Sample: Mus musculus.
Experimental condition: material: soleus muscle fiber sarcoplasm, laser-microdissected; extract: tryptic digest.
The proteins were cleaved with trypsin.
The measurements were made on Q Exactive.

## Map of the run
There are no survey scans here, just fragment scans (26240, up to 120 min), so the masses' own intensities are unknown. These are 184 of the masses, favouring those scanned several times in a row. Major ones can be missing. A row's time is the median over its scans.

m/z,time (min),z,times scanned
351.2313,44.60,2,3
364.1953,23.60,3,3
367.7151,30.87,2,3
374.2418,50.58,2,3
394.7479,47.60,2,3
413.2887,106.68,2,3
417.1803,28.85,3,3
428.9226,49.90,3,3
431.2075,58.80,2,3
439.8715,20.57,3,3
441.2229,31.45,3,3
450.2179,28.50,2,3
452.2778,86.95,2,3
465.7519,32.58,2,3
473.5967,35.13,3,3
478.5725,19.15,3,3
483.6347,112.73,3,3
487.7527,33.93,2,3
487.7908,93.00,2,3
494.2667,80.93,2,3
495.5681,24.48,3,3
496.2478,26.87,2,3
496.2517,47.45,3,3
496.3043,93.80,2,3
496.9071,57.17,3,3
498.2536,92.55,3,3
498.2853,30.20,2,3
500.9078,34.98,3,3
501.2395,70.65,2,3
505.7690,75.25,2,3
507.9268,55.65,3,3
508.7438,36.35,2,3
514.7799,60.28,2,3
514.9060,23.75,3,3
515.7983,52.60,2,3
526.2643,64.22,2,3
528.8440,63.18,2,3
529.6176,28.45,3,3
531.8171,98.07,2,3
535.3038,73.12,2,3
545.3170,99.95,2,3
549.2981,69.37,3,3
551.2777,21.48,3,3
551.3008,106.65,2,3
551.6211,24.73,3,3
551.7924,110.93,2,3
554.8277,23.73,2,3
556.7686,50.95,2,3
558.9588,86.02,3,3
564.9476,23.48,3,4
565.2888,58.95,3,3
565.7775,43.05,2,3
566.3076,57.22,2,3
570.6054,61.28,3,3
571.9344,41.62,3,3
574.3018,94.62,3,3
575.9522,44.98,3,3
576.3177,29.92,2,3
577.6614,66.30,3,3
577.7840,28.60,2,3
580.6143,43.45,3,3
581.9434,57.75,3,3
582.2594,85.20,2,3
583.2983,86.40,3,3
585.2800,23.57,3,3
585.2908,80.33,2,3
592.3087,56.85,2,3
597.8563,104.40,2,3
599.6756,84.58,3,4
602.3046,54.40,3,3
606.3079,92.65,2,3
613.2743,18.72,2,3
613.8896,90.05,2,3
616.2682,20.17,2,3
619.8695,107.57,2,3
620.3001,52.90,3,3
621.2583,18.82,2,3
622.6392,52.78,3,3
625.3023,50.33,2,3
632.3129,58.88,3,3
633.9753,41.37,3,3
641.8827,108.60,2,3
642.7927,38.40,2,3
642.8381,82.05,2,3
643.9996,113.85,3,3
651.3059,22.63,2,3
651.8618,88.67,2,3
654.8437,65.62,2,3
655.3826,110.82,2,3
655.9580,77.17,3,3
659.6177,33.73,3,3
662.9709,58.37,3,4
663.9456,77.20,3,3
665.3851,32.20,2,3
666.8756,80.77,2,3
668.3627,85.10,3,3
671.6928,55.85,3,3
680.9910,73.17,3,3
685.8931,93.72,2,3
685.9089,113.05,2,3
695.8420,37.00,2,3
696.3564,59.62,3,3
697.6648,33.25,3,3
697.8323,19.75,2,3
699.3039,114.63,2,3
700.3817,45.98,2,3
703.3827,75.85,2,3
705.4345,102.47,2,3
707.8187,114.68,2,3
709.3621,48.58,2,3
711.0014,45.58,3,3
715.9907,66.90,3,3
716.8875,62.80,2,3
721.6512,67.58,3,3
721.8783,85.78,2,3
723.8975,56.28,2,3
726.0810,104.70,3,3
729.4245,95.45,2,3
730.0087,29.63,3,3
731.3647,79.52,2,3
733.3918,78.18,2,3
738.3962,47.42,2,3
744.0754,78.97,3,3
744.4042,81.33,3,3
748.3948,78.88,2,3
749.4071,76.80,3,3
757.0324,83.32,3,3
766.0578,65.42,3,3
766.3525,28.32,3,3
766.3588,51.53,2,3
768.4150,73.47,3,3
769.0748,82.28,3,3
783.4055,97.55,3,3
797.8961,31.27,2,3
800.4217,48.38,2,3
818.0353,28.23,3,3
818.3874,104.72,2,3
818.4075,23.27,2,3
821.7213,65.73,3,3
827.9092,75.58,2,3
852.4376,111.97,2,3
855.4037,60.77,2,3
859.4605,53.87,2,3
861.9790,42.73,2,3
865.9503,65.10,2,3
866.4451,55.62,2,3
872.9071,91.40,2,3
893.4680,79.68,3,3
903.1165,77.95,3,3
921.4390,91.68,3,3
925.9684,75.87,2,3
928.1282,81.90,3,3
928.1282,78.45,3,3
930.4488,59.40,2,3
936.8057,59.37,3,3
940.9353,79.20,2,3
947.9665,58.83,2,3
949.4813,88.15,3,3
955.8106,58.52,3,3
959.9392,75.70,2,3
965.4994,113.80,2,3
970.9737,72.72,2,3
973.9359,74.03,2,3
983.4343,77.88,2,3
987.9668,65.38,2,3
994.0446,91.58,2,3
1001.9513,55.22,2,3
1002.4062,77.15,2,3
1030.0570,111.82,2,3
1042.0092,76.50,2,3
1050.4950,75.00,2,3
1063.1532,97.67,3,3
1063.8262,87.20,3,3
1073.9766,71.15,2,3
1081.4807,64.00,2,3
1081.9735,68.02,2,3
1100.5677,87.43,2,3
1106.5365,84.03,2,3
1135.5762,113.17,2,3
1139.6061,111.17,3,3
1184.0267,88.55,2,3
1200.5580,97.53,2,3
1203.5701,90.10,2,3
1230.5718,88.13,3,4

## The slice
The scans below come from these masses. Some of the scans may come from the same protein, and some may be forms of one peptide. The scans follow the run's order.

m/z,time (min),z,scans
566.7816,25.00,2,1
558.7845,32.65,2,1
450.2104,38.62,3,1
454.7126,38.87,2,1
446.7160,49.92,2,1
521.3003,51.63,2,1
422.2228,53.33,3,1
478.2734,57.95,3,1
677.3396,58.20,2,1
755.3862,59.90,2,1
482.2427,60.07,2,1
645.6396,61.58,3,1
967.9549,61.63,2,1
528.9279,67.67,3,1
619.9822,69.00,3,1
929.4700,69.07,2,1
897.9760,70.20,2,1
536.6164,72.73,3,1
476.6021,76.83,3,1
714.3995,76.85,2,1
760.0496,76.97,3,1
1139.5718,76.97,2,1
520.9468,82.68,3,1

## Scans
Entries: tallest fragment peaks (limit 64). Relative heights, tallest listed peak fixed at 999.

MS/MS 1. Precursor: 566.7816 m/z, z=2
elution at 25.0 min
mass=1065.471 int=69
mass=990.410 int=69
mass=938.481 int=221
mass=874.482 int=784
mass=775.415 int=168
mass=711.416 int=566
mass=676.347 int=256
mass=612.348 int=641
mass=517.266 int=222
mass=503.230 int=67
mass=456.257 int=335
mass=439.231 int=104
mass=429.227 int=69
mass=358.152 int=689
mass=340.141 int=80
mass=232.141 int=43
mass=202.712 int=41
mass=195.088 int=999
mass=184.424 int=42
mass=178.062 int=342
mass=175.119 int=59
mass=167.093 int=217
Peptide: GHYVGVPTM[+15.9949]R
Chance of being right: 90%
Protein: Nebulin (Neb, A0A571BF46)
Explained peaks:
y1	175.12
y6	676.35
y7	775.42
y8	938.48
b2	195.09
b3	358.15
y4-64	456.26
y4-17	503.23
y6-64	612.35
y7-64	711.42
y8-64	874.48
b3-18	340.14
a2	167.09

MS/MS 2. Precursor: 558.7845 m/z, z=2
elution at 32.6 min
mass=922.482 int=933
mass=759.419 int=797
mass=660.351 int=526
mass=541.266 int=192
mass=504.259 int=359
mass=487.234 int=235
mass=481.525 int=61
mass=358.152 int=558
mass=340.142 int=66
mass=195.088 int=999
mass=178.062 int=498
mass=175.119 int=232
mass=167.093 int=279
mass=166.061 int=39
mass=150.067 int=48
Compared with scan 1, this peptide measures about 15.99 Da lighter. Recurring here: scan 1's b2, b3 and y1. Shifted by that mass: scan 1's y6 to 660.35, y7 to 759.42, y8 to 922.48.
Peptide: GHYVGVPTMR
Chance of being right: 99%
Protein: Nebulin (Neb, A0A571BF46)
Explained peaks:
y1	175.12
y4	504.26
y6	660.35
y7	759.42
y8	922.48
b2	195.09
b3	358.15
y4-17	487.23
b3-18	340.14
a2	167.09

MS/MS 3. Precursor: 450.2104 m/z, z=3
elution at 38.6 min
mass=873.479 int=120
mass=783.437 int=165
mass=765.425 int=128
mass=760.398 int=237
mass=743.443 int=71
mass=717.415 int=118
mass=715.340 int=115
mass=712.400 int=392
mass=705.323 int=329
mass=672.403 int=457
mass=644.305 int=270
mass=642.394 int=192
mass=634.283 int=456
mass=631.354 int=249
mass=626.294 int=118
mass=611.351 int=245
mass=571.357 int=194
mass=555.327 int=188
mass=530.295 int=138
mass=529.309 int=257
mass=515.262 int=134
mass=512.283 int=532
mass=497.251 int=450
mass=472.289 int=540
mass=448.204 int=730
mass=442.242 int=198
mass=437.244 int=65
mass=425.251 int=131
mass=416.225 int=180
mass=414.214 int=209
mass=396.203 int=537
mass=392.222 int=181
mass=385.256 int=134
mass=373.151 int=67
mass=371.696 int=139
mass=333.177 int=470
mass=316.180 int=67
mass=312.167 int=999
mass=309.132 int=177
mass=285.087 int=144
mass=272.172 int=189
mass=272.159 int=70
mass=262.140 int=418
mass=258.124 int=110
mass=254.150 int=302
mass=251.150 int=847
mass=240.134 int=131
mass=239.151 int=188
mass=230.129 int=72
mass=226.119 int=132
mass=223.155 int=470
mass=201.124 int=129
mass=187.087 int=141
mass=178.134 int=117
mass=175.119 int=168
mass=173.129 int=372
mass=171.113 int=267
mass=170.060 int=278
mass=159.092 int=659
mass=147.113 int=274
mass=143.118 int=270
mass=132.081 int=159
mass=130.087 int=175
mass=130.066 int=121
Peptide: HLYTEAWDADK
Chance of being right: 99%
Protein: Nebulin (Neb, A0A571BF46)
Explained peaks:
y1	147.11
y2	262.14
y3	333.18
y4	448.20
y5	634.28
y6	705.32
b2	251.15
b3	414.21
b4	515.26
b5	644.31
b6	715.34
y1-17	130.09
y5-17(2+)	309.13
b3-18	396.20
b4-18	497.25
b5-18	626.29
a2	223.16
int AW-28	230.13
int AW	258.12
int AWD	373.15
W immonium	159.09

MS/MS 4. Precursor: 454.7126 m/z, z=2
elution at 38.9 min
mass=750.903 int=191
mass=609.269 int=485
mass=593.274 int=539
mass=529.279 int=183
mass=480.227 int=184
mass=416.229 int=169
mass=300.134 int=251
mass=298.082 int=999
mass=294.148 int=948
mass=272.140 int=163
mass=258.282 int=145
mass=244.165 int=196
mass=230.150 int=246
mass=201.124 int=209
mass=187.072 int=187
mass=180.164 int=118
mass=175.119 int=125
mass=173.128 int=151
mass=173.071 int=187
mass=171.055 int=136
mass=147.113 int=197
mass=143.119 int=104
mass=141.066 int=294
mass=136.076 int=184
Peptide: ADLEWM[+15.9949]K
Chance of being right: 99%
Protein: Nebulin (Neb, A0A571BF46)
Explained peaks:
y1	147.11
y2	294.15
y3	480.23
y4	609.27
b2	187.07
y2-64	230.15
y3-64	416.23

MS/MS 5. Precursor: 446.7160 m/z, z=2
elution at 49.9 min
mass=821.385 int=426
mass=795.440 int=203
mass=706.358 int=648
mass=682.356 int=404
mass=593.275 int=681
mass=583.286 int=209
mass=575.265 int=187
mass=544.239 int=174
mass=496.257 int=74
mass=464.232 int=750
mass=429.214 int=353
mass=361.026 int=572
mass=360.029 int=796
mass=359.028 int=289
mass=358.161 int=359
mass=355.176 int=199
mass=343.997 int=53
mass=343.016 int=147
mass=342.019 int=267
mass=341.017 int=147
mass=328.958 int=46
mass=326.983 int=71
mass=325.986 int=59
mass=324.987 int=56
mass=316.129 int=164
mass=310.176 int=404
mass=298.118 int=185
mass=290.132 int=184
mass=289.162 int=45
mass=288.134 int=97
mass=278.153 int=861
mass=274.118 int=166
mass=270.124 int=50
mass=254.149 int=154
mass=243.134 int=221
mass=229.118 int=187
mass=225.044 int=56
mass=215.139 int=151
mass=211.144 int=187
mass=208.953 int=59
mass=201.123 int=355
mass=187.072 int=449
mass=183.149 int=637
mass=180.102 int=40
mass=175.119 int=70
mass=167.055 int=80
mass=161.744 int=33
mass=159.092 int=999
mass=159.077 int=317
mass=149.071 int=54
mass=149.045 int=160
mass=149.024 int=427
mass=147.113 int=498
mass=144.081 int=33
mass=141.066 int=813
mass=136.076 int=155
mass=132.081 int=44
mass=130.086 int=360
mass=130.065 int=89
Relative to scan 4, this peptide measures about 15.99 Da lighter. The peaks in common include scan 4's b2 and y1. Shifted by that mass: scan 4's y2 to 278.15, y3 to 464.23, y4 to 593.28.
Peptide: ADLEWMK
Chance of being right: 99%
Protein: Nebulin (Neb, A0A571BF46)
Explained peaks:
y1	147.11
y2	278.15
y3	464.23
y4	593.28
y5	706.36
y6	821.39
b2	187.07
y1-17	130.09
y4-18	575.27
y4-18(2+)	288.13
a2	159.08
int DLE	358.16
int LEW	429.21
int DLEW	544.24
W immonium	159.09

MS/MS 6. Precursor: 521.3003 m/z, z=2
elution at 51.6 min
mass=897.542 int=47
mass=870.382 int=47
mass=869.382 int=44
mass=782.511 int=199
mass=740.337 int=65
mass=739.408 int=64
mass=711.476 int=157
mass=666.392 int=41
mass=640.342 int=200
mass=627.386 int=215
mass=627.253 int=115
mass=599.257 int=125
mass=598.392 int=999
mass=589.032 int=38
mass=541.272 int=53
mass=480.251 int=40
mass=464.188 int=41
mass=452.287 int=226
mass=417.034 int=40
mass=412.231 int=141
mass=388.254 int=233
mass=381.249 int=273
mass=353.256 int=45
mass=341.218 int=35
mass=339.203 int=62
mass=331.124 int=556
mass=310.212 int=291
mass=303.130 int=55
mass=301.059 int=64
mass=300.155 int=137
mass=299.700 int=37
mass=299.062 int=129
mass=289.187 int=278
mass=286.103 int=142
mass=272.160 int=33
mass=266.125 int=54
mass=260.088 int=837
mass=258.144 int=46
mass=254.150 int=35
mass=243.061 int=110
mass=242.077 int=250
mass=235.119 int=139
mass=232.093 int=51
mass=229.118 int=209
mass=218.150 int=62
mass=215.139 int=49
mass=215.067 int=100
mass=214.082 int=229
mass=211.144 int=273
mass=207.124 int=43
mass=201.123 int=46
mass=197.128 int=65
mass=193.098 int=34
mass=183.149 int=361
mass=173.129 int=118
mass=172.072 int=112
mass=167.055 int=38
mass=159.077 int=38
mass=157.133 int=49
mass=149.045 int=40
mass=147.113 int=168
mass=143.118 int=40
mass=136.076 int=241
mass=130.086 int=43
Peptide: [+57.0215]-SDAIPIVAAK
Chance of being right: 90%
Protein: Nebulin (Neb, A0A571BF46)
Explained peaks:
y1	147.11
y2	218.15
y3	289.19
y4	388.25
y6	598.39
y6(2+)	299.70
y7	711.48
y8	782.51
y9	897.54
b2	260.09
b3	331.12
y1-17	130.09
y2-17	201.12
y3-17	272.16
b2-18	242.08
a2	232.09
a3	303.13
int IP-28	183.15
int IP	211.14
int DAI	300.16
int PIV	310.21
int PIVA	381.25
int PIVAA	452.29

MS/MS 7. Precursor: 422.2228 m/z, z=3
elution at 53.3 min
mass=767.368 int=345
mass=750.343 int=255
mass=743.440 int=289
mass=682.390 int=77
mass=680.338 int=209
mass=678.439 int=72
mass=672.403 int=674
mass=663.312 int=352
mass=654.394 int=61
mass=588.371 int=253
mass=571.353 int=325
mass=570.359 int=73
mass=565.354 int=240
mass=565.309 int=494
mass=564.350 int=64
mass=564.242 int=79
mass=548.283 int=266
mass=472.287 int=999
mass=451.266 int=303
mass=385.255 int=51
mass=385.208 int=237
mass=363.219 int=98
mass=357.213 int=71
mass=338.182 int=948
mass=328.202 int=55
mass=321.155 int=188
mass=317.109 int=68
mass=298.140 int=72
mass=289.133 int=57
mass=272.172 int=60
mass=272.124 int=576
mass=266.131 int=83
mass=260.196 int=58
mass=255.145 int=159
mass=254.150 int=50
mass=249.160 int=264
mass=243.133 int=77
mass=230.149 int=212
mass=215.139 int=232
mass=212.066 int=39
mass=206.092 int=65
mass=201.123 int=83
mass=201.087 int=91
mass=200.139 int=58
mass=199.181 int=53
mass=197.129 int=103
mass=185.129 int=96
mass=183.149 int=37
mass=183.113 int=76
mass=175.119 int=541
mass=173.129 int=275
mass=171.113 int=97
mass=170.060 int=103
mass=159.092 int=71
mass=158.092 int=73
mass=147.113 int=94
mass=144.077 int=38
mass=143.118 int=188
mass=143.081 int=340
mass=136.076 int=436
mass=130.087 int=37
Peptide: AAEILSDNIYR
Chance of being right: 99%
Protein: Nebulin (Neb, A0A571BF46)
Explained peaks:
y1	175.12
y2	338.18
y3	451.27
y4	565.31
y5	680.34
y6	767.37
b2	143.08
b3	272.12
b4	385.21
y1-17	158.09
y2-17	321.16
y4-17	548.28
y5-17	663.31
y6-17	750.34
a4	357.21
int LS-28	173.13
int LS-18	183.11
int AE	201.09
int LS	201.12
int EI-28	215.14
int EI	243.13
int SDN	317.11
Y immonium	136.08
Further peaks fit a co-eluting peptide: VATVSLPR/2 at m/z 421.76, with b2 171.11, y2 272.17, y3 385.26, y4 472.29, y5 571.35, y6 672.40, y7 743.44

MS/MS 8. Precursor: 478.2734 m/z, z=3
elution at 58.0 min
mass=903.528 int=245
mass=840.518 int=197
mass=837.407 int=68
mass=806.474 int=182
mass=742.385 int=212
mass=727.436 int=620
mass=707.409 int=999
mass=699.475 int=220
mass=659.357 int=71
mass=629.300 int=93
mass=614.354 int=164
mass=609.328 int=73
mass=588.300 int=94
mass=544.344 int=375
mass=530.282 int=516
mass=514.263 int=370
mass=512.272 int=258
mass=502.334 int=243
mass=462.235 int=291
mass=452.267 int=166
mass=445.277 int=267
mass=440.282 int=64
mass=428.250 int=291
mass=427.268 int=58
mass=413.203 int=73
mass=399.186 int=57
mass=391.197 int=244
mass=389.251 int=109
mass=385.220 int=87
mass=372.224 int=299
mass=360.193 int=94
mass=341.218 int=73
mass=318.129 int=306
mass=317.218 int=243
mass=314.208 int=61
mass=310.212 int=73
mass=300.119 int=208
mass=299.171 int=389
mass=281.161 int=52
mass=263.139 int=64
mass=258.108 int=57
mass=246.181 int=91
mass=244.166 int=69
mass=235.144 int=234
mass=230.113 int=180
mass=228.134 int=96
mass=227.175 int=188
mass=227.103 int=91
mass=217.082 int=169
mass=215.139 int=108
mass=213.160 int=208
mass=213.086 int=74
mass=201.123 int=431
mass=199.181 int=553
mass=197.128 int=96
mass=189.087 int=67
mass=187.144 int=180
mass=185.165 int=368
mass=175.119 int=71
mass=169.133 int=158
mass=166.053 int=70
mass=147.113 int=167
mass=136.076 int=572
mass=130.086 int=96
Peptide: LVTDTPVYVQAVK
Chance of being right: 99%
Protein: Nebulin (Neb, A0A571BF46)
Explained peaks:
y1	147.11
y2	246.18
y3	317.22
y4	445.28
y5	544.34
y6	707.41
y7	806.47
y8	903.53
y8(2+)	452.27
b2	213.16
b3	314.21
b5	530.28
y1-17	130.09
y4-18	427.27
y4-17	428.25
b5-18	512.27
b6-18	609.33
a2	185.17
int VQA	299.17
int TDT-18	300.12
int TDT	318.13
int PVY	360.19
int YVQ	391.20
int DTPV	413.20
int YVQA	462.24
Y immonium	136.08

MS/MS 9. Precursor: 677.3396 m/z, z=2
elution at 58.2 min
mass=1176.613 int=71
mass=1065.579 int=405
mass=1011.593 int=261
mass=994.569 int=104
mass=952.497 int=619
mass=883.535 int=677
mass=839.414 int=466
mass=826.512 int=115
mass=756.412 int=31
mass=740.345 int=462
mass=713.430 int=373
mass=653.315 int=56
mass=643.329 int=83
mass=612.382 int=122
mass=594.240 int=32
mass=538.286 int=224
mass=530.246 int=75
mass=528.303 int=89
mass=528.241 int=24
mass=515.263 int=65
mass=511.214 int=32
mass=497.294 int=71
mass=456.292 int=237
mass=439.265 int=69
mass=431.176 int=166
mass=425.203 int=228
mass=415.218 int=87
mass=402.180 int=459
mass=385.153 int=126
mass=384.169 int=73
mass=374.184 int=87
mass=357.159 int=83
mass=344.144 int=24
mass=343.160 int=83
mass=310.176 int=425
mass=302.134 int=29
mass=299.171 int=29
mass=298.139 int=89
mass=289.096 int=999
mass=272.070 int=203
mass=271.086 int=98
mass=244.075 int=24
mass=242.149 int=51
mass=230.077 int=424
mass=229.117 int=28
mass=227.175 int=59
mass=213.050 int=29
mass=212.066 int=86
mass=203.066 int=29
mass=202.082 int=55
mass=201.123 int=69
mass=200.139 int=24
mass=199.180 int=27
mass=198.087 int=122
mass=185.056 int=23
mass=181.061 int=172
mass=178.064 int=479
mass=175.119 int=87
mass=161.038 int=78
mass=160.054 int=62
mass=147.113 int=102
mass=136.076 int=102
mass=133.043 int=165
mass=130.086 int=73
Peptide: C[+57.0215]QILVSDIDYK
Chance of being right: 99%
Protein: Nebulin (Neb, A0A571BF46)
Explained peaks:
y1	147.11
y2	310.18
y3	425.20
y4	538.29
y5	653.32
y6	740.35
y7	839.41
y8	952.50
y9	1065.58
b2	289.10
b3	402.18
b4	515.26
y1-17	130.09
y10-17	1176.61
b2-18	271.09
b2-17	272.07
b3-18	384.17
b3-17	385.15
a1	133.04
a3	374.18
int SD-18	185.06
int IL-28	199.18
int DI-28	201.12
int SD	203.07
int IL	227.18
int DI	229.12
int QI	242.15
int VSD	302.13
int DID	344.14
int LVSD	415.22
int SDID	431.18
Y immonium	136.08

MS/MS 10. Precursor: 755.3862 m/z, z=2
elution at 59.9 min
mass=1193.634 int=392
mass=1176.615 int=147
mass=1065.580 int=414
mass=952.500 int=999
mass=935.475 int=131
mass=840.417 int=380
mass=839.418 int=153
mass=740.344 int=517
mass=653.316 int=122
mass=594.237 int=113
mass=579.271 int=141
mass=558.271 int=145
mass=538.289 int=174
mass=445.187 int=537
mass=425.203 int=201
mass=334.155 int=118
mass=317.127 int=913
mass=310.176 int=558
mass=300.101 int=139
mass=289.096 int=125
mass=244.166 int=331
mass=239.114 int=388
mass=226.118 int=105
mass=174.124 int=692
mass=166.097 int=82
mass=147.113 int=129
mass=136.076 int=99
Relative to scan 9, the neutral mass is about 156.09 Da heavier. The peaks in common include scan 9's y2, y3, y4, y5, y6, y7, y8 and y9. Shifted by that mass: that scan's b2 to 445.19 (b3 here), b3 to 558.27 (b4 here).
Peptide: K[+27.9949]C[+57.0215]QILVSDIDYK
Chance of being right: 90%
Protein: Nebulin (Neb, A0A571BF46)
Explained peaks:
y1	147.11
y2	310.18
y3	425.20
y4	538.29
y5	653.32
y6	740.34
y7	839.42
y8	952.50
y9	1065.58
y10	1193.63
b2	317.13
b3	445.19
b4	558.27
y8-17	935.48
y10-17	1176.62
b2-17	300.10
b7-17	840.42
int C[+57.0215]Q	289.10
Y immonium	136.08

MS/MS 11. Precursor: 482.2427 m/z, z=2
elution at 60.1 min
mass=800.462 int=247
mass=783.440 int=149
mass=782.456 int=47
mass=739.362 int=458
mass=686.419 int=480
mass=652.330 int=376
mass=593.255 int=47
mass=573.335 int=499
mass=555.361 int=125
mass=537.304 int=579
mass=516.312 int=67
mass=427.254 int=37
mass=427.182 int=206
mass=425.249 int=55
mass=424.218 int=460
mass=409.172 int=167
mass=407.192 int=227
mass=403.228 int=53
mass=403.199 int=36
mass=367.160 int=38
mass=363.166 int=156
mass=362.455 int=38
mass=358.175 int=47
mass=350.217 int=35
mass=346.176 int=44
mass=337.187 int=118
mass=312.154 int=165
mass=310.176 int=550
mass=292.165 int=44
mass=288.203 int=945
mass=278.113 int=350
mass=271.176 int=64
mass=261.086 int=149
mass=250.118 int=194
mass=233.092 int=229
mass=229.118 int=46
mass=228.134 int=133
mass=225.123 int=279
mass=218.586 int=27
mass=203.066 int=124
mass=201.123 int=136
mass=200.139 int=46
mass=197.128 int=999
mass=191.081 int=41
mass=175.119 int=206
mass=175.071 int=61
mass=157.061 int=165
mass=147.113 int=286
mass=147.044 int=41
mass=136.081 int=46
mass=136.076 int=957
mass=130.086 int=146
Peptide: [-17.0265]-QLSDLNYK
Chance of being right: 99%
Protein: Nebulin (Neb, A0A571BF46)
Explained peaks:
y1	147.11
y2	310.18
y3	424.22
y4	537.30
y5	652.33
y6	739.36
b2	225.12
b3	312.15
b4	427.18
y1-17	130.09
y2-18	292.17
y3-17	407.19
b4-18	409.17
a2	197.13
int SD-28	175.07
int LN-28	200.14
int LS	201.12
int SD	203.07
int LN	228.13
int DL	229.12
int NY-28	250.12
int NY	278.11
Y immonium	136.08

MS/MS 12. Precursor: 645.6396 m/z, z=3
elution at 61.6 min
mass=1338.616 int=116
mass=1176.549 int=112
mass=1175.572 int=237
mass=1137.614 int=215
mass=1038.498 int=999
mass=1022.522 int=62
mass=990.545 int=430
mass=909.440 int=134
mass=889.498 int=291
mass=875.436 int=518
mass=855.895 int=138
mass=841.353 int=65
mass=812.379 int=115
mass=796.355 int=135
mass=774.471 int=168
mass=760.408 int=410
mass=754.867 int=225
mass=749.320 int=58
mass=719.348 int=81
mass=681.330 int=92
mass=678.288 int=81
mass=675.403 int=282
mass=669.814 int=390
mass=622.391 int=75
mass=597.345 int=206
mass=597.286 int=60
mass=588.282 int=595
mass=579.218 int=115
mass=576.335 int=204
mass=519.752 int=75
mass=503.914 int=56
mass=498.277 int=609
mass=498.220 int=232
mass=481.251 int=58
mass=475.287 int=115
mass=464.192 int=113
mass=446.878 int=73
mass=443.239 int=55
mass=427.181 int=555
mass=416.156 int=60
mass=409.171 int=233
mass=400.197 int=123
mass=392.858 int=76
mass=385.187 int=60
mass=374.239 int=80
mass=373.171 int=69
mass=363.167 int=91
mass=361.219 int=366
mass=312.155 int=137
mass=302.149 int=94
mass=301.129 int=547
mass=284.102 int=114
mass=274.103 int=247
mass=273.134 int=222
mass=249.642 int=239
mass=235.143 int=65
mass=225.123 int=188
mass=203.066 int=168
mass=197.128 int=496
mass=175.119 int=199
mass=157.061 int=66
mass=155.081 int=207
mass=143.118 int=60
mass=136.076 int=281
Peptide: [-17.0265]-QLSDAVYHYDYVHSVR
Chance of being right: 99%
Protein: Nebulin (Neb, A0A571BF46)
Explained peaks:
y1	175.12
y3	361.22
y4	498.28
y4(2+)	249.64
y5	597.35
y6	760.41
y7	875.44
y8	1038.50
y8(2+)	519.75
y9(2+)	588.28
y10	1338.62
y10(2+)	669.81
y11(2+)	719.35
y12(2+)	754.87
y13(2+)	812.38
y14(2+)	855.90
b2	225.12
b3	312.16
b4	427.18
b5	498.22
b6	597.29
y4-17	481.25
b4-18	409.17
a2	197.13
int SD	203.07
int YH-28	273.13
int SDA	274.10
int YH	301.13
int SDAV	373.17
int VYH	400.20
int HYD	416.16
int YHY	464.19
int YHYD	579.22
Y immonium	136.08

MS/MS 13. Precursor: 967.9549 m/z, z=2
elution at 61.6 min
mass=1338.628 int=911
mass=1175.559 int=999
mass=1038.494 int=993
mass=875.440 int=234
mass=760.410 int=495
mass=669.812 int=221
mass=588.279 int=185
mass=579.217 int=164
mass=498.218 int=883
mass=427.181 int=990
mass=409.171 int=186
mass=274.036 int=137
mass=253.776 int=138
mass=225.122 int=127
Same neutral mass as scan 12, at another charge and at about the same time. Recurring here: scan 12's b4, b5, y6, y7, y8, y9(2+), y10 and y10(2+).
Peptide: [-17.0265]-QLSDAVYHYDYVHSVR
Chance of being right: 99%
Protein: Nebulin (Neb, A0A571BF46)
Explained peaks:
y6	760.41
y7	875.44
y8	1038.49
y9	1175.56
y9(2+)	588.28
y10	1338.63
y10(2+)	669.81
b2	225.12
b4	427.18
b5	498.22
b4-18	409.17
int YHYD	579.22

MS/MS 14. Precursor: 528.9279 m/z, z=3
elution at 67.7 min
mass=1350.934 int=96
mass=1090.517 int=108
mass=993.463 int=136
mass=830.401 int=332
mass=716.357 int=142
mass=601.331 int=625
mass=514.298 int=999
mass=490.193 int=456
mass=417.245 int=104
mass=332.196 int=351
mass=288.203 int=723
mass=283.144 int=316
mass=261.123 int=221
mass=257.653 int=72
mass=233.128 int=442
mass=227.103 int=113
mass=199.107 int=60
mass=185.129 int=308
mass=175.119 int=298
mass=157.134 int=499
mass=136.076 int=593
Peptide: ALFYPYNDSPELR
Chance of being right: 99%
Protein: Nebulin (Neb, A0A571BF46)
Explained peaks:
y1	175.12
y2	288.20
y3	417.25
y4	514.30
y4(2+)	257.65
y5	601.33
y6	716.36
y7	830.40
y8	993.46
y9	1090.52
b2	185.13
b3	332.20
a2	157.13
int PE-28	199.11
int PE	227.10
int YP-28	233.13
int YP	261.12
int PYND	490.19
Y immonium	136.08

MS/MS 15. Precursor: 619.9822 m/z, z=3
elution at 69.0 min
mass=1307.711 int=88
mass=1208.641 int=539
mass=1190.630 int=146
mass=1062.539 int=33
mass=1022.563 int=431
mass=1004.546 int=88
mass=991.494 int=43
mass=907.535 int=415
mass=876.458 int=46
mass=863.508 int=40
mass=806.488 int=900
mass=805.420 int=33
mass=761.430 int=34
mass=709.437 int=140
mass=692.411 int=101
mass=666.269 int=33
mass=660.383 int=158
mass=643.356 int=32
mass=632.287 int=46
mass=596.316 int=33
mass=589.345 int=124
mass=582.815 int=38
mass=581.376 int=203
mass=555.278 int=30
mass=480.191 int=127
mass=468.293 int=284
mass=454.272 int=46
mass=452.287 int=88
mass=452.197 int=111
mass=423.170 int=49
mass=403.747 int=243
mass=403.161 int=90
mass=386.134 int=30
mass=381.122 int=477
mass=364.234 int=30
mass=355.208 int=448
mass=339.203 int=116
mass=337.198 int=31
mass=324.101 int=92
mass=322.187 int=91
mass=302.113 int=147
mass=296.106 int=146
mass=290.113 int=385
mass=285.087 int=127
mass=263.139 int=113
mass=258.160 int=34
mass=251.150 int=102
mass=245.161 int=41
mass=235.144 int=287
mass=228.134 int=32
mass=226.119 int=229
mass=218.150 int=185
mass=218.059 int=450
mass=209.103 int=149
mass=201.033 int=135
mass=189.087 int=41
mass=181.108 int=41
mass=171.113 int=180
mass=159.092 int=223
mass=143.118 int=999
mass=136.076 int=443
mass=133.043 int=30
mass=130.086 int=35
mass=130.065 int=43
Peptide: GIGC[+57.0215]YVWDTPQILHAK
Chance of being right: 99%
Protein: Nebulin (Neb, A0A571BF46)
Explained peaks:
y2	218.15
y3	355.21
y4	468.29
y5	581.38
y6	709.44
y7	806.49
y7(2+)	403.75
y8	907.54
y8(2+)	454.27
y9	1022.56
y10	1208.64
y11	1307.71
b2	171.11
b3	228.13
y1-17	130.09
y3-18	337.20
y6-17	692.41
y9-18	1004.55
y10-18	1190.63
y10-17(2+)	596.32
b6-18	632.29
a2	143.12
int HA-28	181.11
int HA	209.10
int GC[+57.0215]	218.06
int PQ	226.12
int YV-28	235.14
int LH	251.15
int YV	263.14
int C[+57.0215]Y-28	296.11
int WD	302.11
int LHA	322.19
int C[+57.0215]Y	324.10
int PQI	339.20
int ILH	364.23
int GC[+57.0215]Y	381.12
int WDT	403.16
int C[+57.0215]YV	423.17
int PQIL	452.29
int GC[+57.0215]YV	480.19
int PQILH	589.35
int PQILHA	660.38
C(cam) immonium	133.04
Y immonium	136.08
W immonium	159.09

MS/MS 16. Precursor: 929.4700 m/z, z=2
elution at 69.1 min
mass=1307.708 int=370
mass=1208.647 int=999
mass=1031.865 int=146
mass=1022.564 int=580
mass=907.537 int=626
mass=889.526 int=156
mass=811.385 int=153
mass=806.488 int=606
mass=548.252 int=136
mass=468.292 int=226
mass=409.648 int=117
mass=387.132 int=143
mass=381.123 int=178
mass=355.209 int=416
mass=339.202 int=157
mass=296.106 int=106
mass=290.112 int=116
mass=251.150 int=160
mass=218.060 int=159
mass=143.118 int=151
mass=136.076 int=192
The same neutral mass as scan 15, in a different charge state and at about the same time. Recurring here: that scan's y3, y4, y7, y8, y9, y10 and y11.
Peptide: GIGC[+57.0215]YVWDTPQILHAK
Chance of being right: 90%
Protein: Nebulin (Neb, A0A571BF46)
Explained peaks:
y3	355.21
y4	468.29
y7	806.49
y8	907.54
y9	1022.56
y10	1208.65
y11	1307.71
y8-18	889.53
a2	143.12
int GC[+57.0215]	218.06
int LH	251.15
int PQI	339.20
int GC[+57.0215]Y	381.12
Y immonium	136.08

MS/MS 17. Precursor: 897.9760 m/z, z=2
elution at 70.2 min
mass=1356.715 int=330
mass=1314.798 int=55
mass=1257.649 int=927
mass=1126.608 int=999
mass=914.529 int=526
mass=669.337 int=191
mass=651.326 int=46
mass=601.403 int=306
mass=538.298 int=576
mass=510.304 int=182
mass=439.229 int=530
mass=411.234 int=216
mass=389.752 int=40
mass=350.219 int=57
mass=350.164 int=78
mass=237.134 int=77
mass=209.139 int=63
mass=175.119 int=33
Peptide: TSIHVMPDTPDILLSR
Chance of being right: 90%
Protein: Nebulin (Neb, A0A571BF46)
Explained peaks:
y1	175.12
y5	601.40
y8	914.53
y10	1126.61
y11	1257.65
y12	1356.72
b4	439.23
b5	538.30
b6	669.34
b6-18	651.33
a4	411.23
a5	510.30
int HV-28	209.14
int HV	237.13
int IHV	350.22

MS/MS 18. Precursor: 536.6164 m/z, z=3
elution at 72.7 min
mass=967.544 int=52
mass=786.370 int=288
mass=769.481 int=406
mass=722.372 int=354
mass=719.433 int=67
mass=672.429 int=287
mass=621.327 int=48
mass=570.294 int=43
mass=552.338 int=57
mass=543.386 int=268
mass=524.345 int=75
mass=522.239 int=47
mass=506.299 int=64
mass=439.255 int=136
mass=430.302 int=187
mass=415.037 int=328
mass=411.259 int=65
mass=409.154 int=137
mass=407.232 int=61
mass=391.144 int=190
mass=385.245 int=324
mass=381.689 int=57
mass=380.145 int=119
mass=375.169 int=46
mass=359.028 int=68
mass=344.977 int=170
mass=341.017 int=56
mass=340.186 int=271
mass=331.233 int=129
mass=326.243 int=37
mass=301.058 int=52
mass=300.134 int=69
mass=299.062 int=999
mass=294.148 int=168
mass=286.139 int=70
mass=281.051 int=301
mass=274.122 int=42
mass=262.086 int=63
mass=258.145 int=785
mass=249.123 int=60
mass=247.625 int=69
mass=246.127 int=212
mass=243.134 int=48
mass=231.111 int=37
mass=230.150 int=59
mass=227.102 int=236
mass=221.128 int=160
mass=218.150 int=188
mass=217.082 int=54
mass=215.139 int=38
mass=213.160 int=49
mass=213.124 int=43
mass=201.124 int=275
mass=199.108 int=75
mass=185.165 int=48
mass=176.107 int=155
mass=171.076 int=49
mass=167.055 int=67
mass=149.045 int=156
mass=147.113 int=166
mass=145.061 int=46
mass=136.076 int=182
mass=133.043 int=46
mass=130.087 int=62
Peptide: FTC[+57.0215]ITDTPEIVLAK
Chance of being right: 99%
Protein: Nebulin (Neb, A0A571BF46)
Explained peaks:
y1	147.11
y2	218.15
y3	331.23
y4	430.30
y5	543.39
y6	672.43
y7	769.48
y7(2+)	385.25
b2	249.12
b3	409.15
b4	522.24
y1-17	130.09
y2-17	201.12
y9-18	967.54
y13-17(2+)	722.37
b2-18	231.11
b3-18	391.14
a2	221.13
int IVL	326.24
int PEI	340.19
int TC[+57.0215]I	375.17
int PEIV	439.26
int PEIVL	552.34
C(cam) immonium	133.04

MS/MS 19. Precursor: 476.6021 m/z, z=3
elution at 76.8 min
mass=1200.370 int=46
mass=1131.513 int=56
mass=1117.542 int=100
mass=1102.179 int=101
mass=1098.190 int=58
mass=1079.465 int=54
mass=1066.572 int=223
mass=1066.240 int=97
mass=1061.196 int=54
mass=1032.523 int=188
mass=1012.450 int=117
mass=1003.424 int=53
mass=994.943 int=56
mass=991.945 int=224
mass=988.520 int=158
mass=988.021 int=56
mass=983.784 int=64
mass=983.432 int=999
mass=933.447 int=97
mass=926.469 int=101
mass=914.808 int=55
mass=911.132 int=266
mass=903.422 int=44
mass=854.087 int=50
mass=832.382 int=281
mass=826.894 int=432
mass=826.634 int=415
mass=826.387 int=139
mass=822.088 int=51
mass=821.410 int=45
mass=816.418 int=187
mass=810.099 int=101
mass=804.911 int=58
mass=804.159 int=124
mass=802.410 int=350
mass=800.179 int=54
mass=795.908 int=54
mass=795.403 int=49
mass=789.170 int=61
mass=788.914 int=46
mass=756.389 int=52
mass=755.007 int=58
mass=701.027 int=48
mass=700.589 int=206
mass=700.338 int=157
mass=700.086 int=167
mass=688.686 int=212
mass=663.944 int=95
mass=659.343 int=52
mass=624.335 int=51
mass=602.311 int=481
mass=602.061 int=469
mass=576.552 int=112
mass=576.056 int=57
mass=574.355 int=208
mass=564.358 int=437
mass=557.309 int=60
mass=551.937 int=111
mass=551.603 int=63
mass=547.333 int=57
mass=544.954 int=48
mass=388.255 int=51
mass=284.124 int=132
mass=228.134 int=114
Peptide: INIPADMVSVVAAK
Chance of being right: 90%
Protein: Nebulin (Neb, A0A571BF46)
Explained peaks:
y4	388.26
y6	574.36
b2	228.13
b6	624.34

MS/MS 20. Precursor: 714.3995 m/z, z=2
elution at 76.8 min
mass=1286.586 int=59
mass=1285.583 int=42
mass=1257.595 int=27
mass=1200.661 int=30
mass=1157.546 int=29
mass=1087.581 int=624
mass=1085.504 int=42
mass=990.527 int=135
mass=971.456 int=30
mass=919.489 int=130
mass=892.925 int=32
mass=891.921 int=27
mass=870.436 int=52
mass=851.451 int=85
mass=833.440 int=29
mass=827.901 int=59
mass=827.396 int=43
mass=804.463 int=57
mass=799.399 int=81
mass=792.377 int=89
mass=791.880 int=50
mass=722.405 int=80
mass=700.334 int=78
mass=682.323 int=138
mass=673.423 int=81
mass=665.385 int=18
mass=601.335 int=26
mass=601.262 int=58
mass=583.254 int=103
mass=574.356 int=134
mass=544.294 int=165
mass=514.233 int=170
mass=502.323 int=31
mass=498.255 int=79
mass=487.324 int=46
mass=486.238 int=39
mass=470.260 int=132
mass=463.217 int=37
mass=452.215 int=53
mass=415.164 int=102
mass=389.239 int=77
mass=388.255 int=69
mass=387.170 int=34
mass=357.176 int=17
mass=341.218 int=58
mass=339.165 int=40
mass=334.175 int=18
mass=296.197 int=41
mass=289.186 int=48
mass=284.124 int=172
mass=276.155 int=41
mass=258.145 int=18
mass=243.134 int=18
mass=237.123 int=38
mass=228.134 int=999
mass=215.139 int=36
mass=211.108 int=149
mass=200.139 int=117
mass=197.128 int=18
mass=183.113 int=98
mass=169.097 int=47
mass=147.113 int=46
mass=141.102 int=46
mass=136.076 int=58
Same neutral mass as scan 19, at another charge and at about the same time. The peaks in common include that scan's b2, y4 and y6.
Peptide: INIPADMVSVVAAK
Chance of being right: 99%
Protein: Nebulin (Neb, A0A571BF46)
Explained peaks:
y1	147.11
y3	289.19
y4	388.26
y5	487.32
y6	574.36
y7	673.42
y8	804.46
y9	919.49
y10	990.53
y11	1087.58
y11(2+)	544.29
y12	1200.66
b2	228.13
b3	341.22
b2-17	211.11
a2	200.14
int PA-28	141.10
int PA	169.10
int PAD	284.12
int PADM	415.16
int PADMV	514.23
int PADMVS	601.26

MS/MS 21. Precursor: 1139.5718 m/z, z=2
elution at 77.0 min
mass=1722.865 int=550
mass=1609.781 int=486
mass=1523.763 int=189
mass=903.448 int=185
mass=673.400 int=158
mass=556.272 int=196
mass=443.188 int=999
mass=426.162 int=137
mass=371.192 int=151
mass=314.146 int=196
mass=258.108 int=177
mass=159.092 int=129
Peptide: NAQEILSDNVYKDDLNWLK
Chance of being right: 90%
Protein: Nebulin (Neb, A0A571BF46)
Explained peaks:
y5	673.40
y7	903.45
y13	1609.78
y14	1722.87
b3	314.15
b4	443.19
b5	556.27
b4-17	426.16
int QE	258.11
int QEI	371.19
W immonium	159.09

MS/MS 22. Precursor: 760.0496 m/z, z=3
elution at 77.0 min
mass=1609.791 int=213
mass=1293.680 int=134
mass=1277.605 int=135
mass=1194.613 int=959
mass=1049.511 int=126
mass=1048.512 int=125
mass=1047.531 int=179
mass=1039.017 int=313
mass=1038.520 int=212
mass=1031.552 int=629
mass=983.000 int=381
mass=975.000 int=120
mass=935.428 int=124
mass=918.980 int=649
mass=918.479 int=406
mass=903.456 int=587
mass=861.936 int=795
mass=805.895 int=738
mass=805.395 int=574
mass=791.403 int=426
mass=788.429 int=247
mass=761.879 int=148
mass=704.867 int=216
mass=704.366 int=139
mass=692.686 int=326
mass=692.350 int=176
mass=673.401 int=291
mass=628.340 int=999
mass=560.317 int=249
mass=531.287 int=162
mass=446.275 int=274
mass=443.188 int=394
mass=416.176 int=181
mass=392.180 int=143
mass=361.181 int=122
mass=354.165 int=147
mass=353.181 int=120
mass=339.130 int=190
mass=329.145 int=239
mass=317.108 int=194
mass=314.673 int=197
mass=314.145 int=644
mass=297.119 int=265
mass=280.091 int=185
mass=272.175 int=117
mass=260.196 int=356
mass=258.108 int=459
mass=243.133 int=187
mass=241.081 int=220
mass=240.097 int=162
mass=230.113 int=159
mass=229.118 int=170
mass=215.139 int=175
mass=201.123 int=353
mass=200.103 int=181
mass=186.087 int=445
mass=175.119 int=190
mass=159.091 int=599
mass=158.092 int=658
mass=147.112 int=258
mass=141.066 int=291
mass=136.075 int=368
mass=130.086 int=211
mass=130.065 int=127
Same neutral mass as scan 21, at another charge and at about the same time. Recurring here: that scan's b3, b4, y5, y7 and y13.
Peptide: NAQEILSDNVYKDDLNWLK
Chance of being right: 99%
Protein: Nebulin (Neb, A0A571BF46)
Explained peaks:
y1	147.11
y2	260.20
y3	446.28
y4	560.32
y5	673.40
y6	788.43
y7	903.46
y8	1031.55
y9	1194.61
y10	1293.68
y11(2+)	704.37
y12(2+)	761.88
y13	1609.79
y13(2+)	805.40
y14(2+)	861.94
y15(2+)	918.48
y16(2+)	983.00
b2	186.09
b3	314.15
b4	443.19
y1-17	130.09
y17-17(2+)	1038.52
b3-17	297.12
a2	158.09
int AQ	200.10
int LS	201.12
int EI-28	215.14
int DL	229.12
int QE-28	230.11
int QE-18	240.10
int EI	243.13
int QE	258.11
int SDN	317.11
int AQE	329.15
int SDNV	416.18
Y immonium	136.08
W immonium	159.09
y11(2+) M+1	704.87
y13(2+) M+1	805.90
y15(2+) M+1	918.98
y17-17(2+) M+1	1039.02

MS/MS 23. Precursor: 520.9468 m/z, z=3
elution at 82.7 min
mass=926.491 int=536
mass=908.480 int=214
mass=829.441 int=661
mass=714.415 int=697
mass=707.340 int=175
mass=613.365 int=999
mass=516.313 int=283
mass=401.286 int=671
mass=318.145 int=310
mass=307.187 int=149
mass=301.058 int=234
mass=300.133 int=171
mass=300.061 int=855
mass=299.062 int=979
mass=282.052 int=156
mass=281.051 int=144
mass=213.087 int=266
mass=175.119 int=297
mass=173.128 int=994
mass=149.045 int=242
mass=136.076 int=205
Peptide: SIFTSVPDTPDLLR
Chance of being right: 99%
Protein: Nebulin (Neb, A0A571BF46)
Explained peaks:
y1	175.12
y3	401.29
y4	516.31
y5	613.37
y5(2+)	307.19
y6	714.42
y7	829.44
y8	926.49
y8-18	908.48
a2	173.13
int PD	213.09

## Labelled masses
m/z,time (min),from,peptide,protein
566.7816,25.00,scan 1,GHYVGVPTM[+15.9949]R,Neb
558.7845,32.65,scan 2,GHYVGVPTMR,Neb
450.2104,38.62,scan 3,HLYTEAWDADK,Neb
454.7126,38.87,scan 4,ADLEWM[+15.9949]K,Neb
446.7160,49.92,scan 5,ADLEWMK,Neb
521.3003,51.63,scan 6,[+57.0215]-SDAIPIVAAK,Neb
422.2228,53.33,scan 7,AAEILSDNIYR,Neb
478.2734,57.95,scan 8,LVTDTPVYVQAVK,Neb
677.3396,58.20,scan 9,C[+57.0215]QILVSDIDYK,Neb
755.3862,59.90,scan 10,K[+27.9949]C[+57.0215]QILVSDIDYK,Neb
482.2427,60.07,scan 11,[-17.0265]-QLSDLNYK,Neb
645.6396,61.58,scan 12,[-17.0265]-QLSDAVYHYDYVHSVR,Neb
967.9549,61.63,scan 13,[-17.0265]-QLSDAVYHYDYVHSVR,Neb
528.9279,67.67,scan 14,ALFYPYNDSPELR,Neb
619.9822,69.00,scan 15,GIGC[+57.0215]YVWDTPQILHAK,Neb
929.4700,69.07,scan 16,GIGC[+57.0215]YVWDTPQILHAK,Neb
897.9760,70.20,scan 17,TSIHVMPDTPDILLSR,Neb
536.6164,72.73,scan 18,FTC[+57.0215]ITDTPEIVLAK,Neb
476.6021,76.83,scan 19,INIPADMVSVVAAK,Neb
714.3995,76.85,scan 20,INIPADMVSVVAAK,Neb
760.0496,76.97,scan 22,NAQEILSDNVYKDDLNWLK,Neb
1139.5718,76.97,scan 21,NAQEILSDNVYKDDLNWLK,Neb
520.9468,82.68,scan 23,SIFTSVPDTPDLLR,Neb

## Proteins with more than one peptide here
- Scans 1, 2, 3, 4, 5, 6, 7, 8, 9, 10, 11, 12, 13, 14, 15, 16, 17, 18, 19, 20, 21, 22 and 23: 17 peptides of Nebulin (Neb, A0A571BF46). These scans cover residues 211-223, 515-522, 1753-1768, 3012-3021, 3095-3106, 3162-3172, 3624-3630, 3909-3922, 3931-3941, 4983-4992, 5023-5036, 5313-5347, 5616-5628, 5632-5647 and 5894-5907 of its 7488 residues.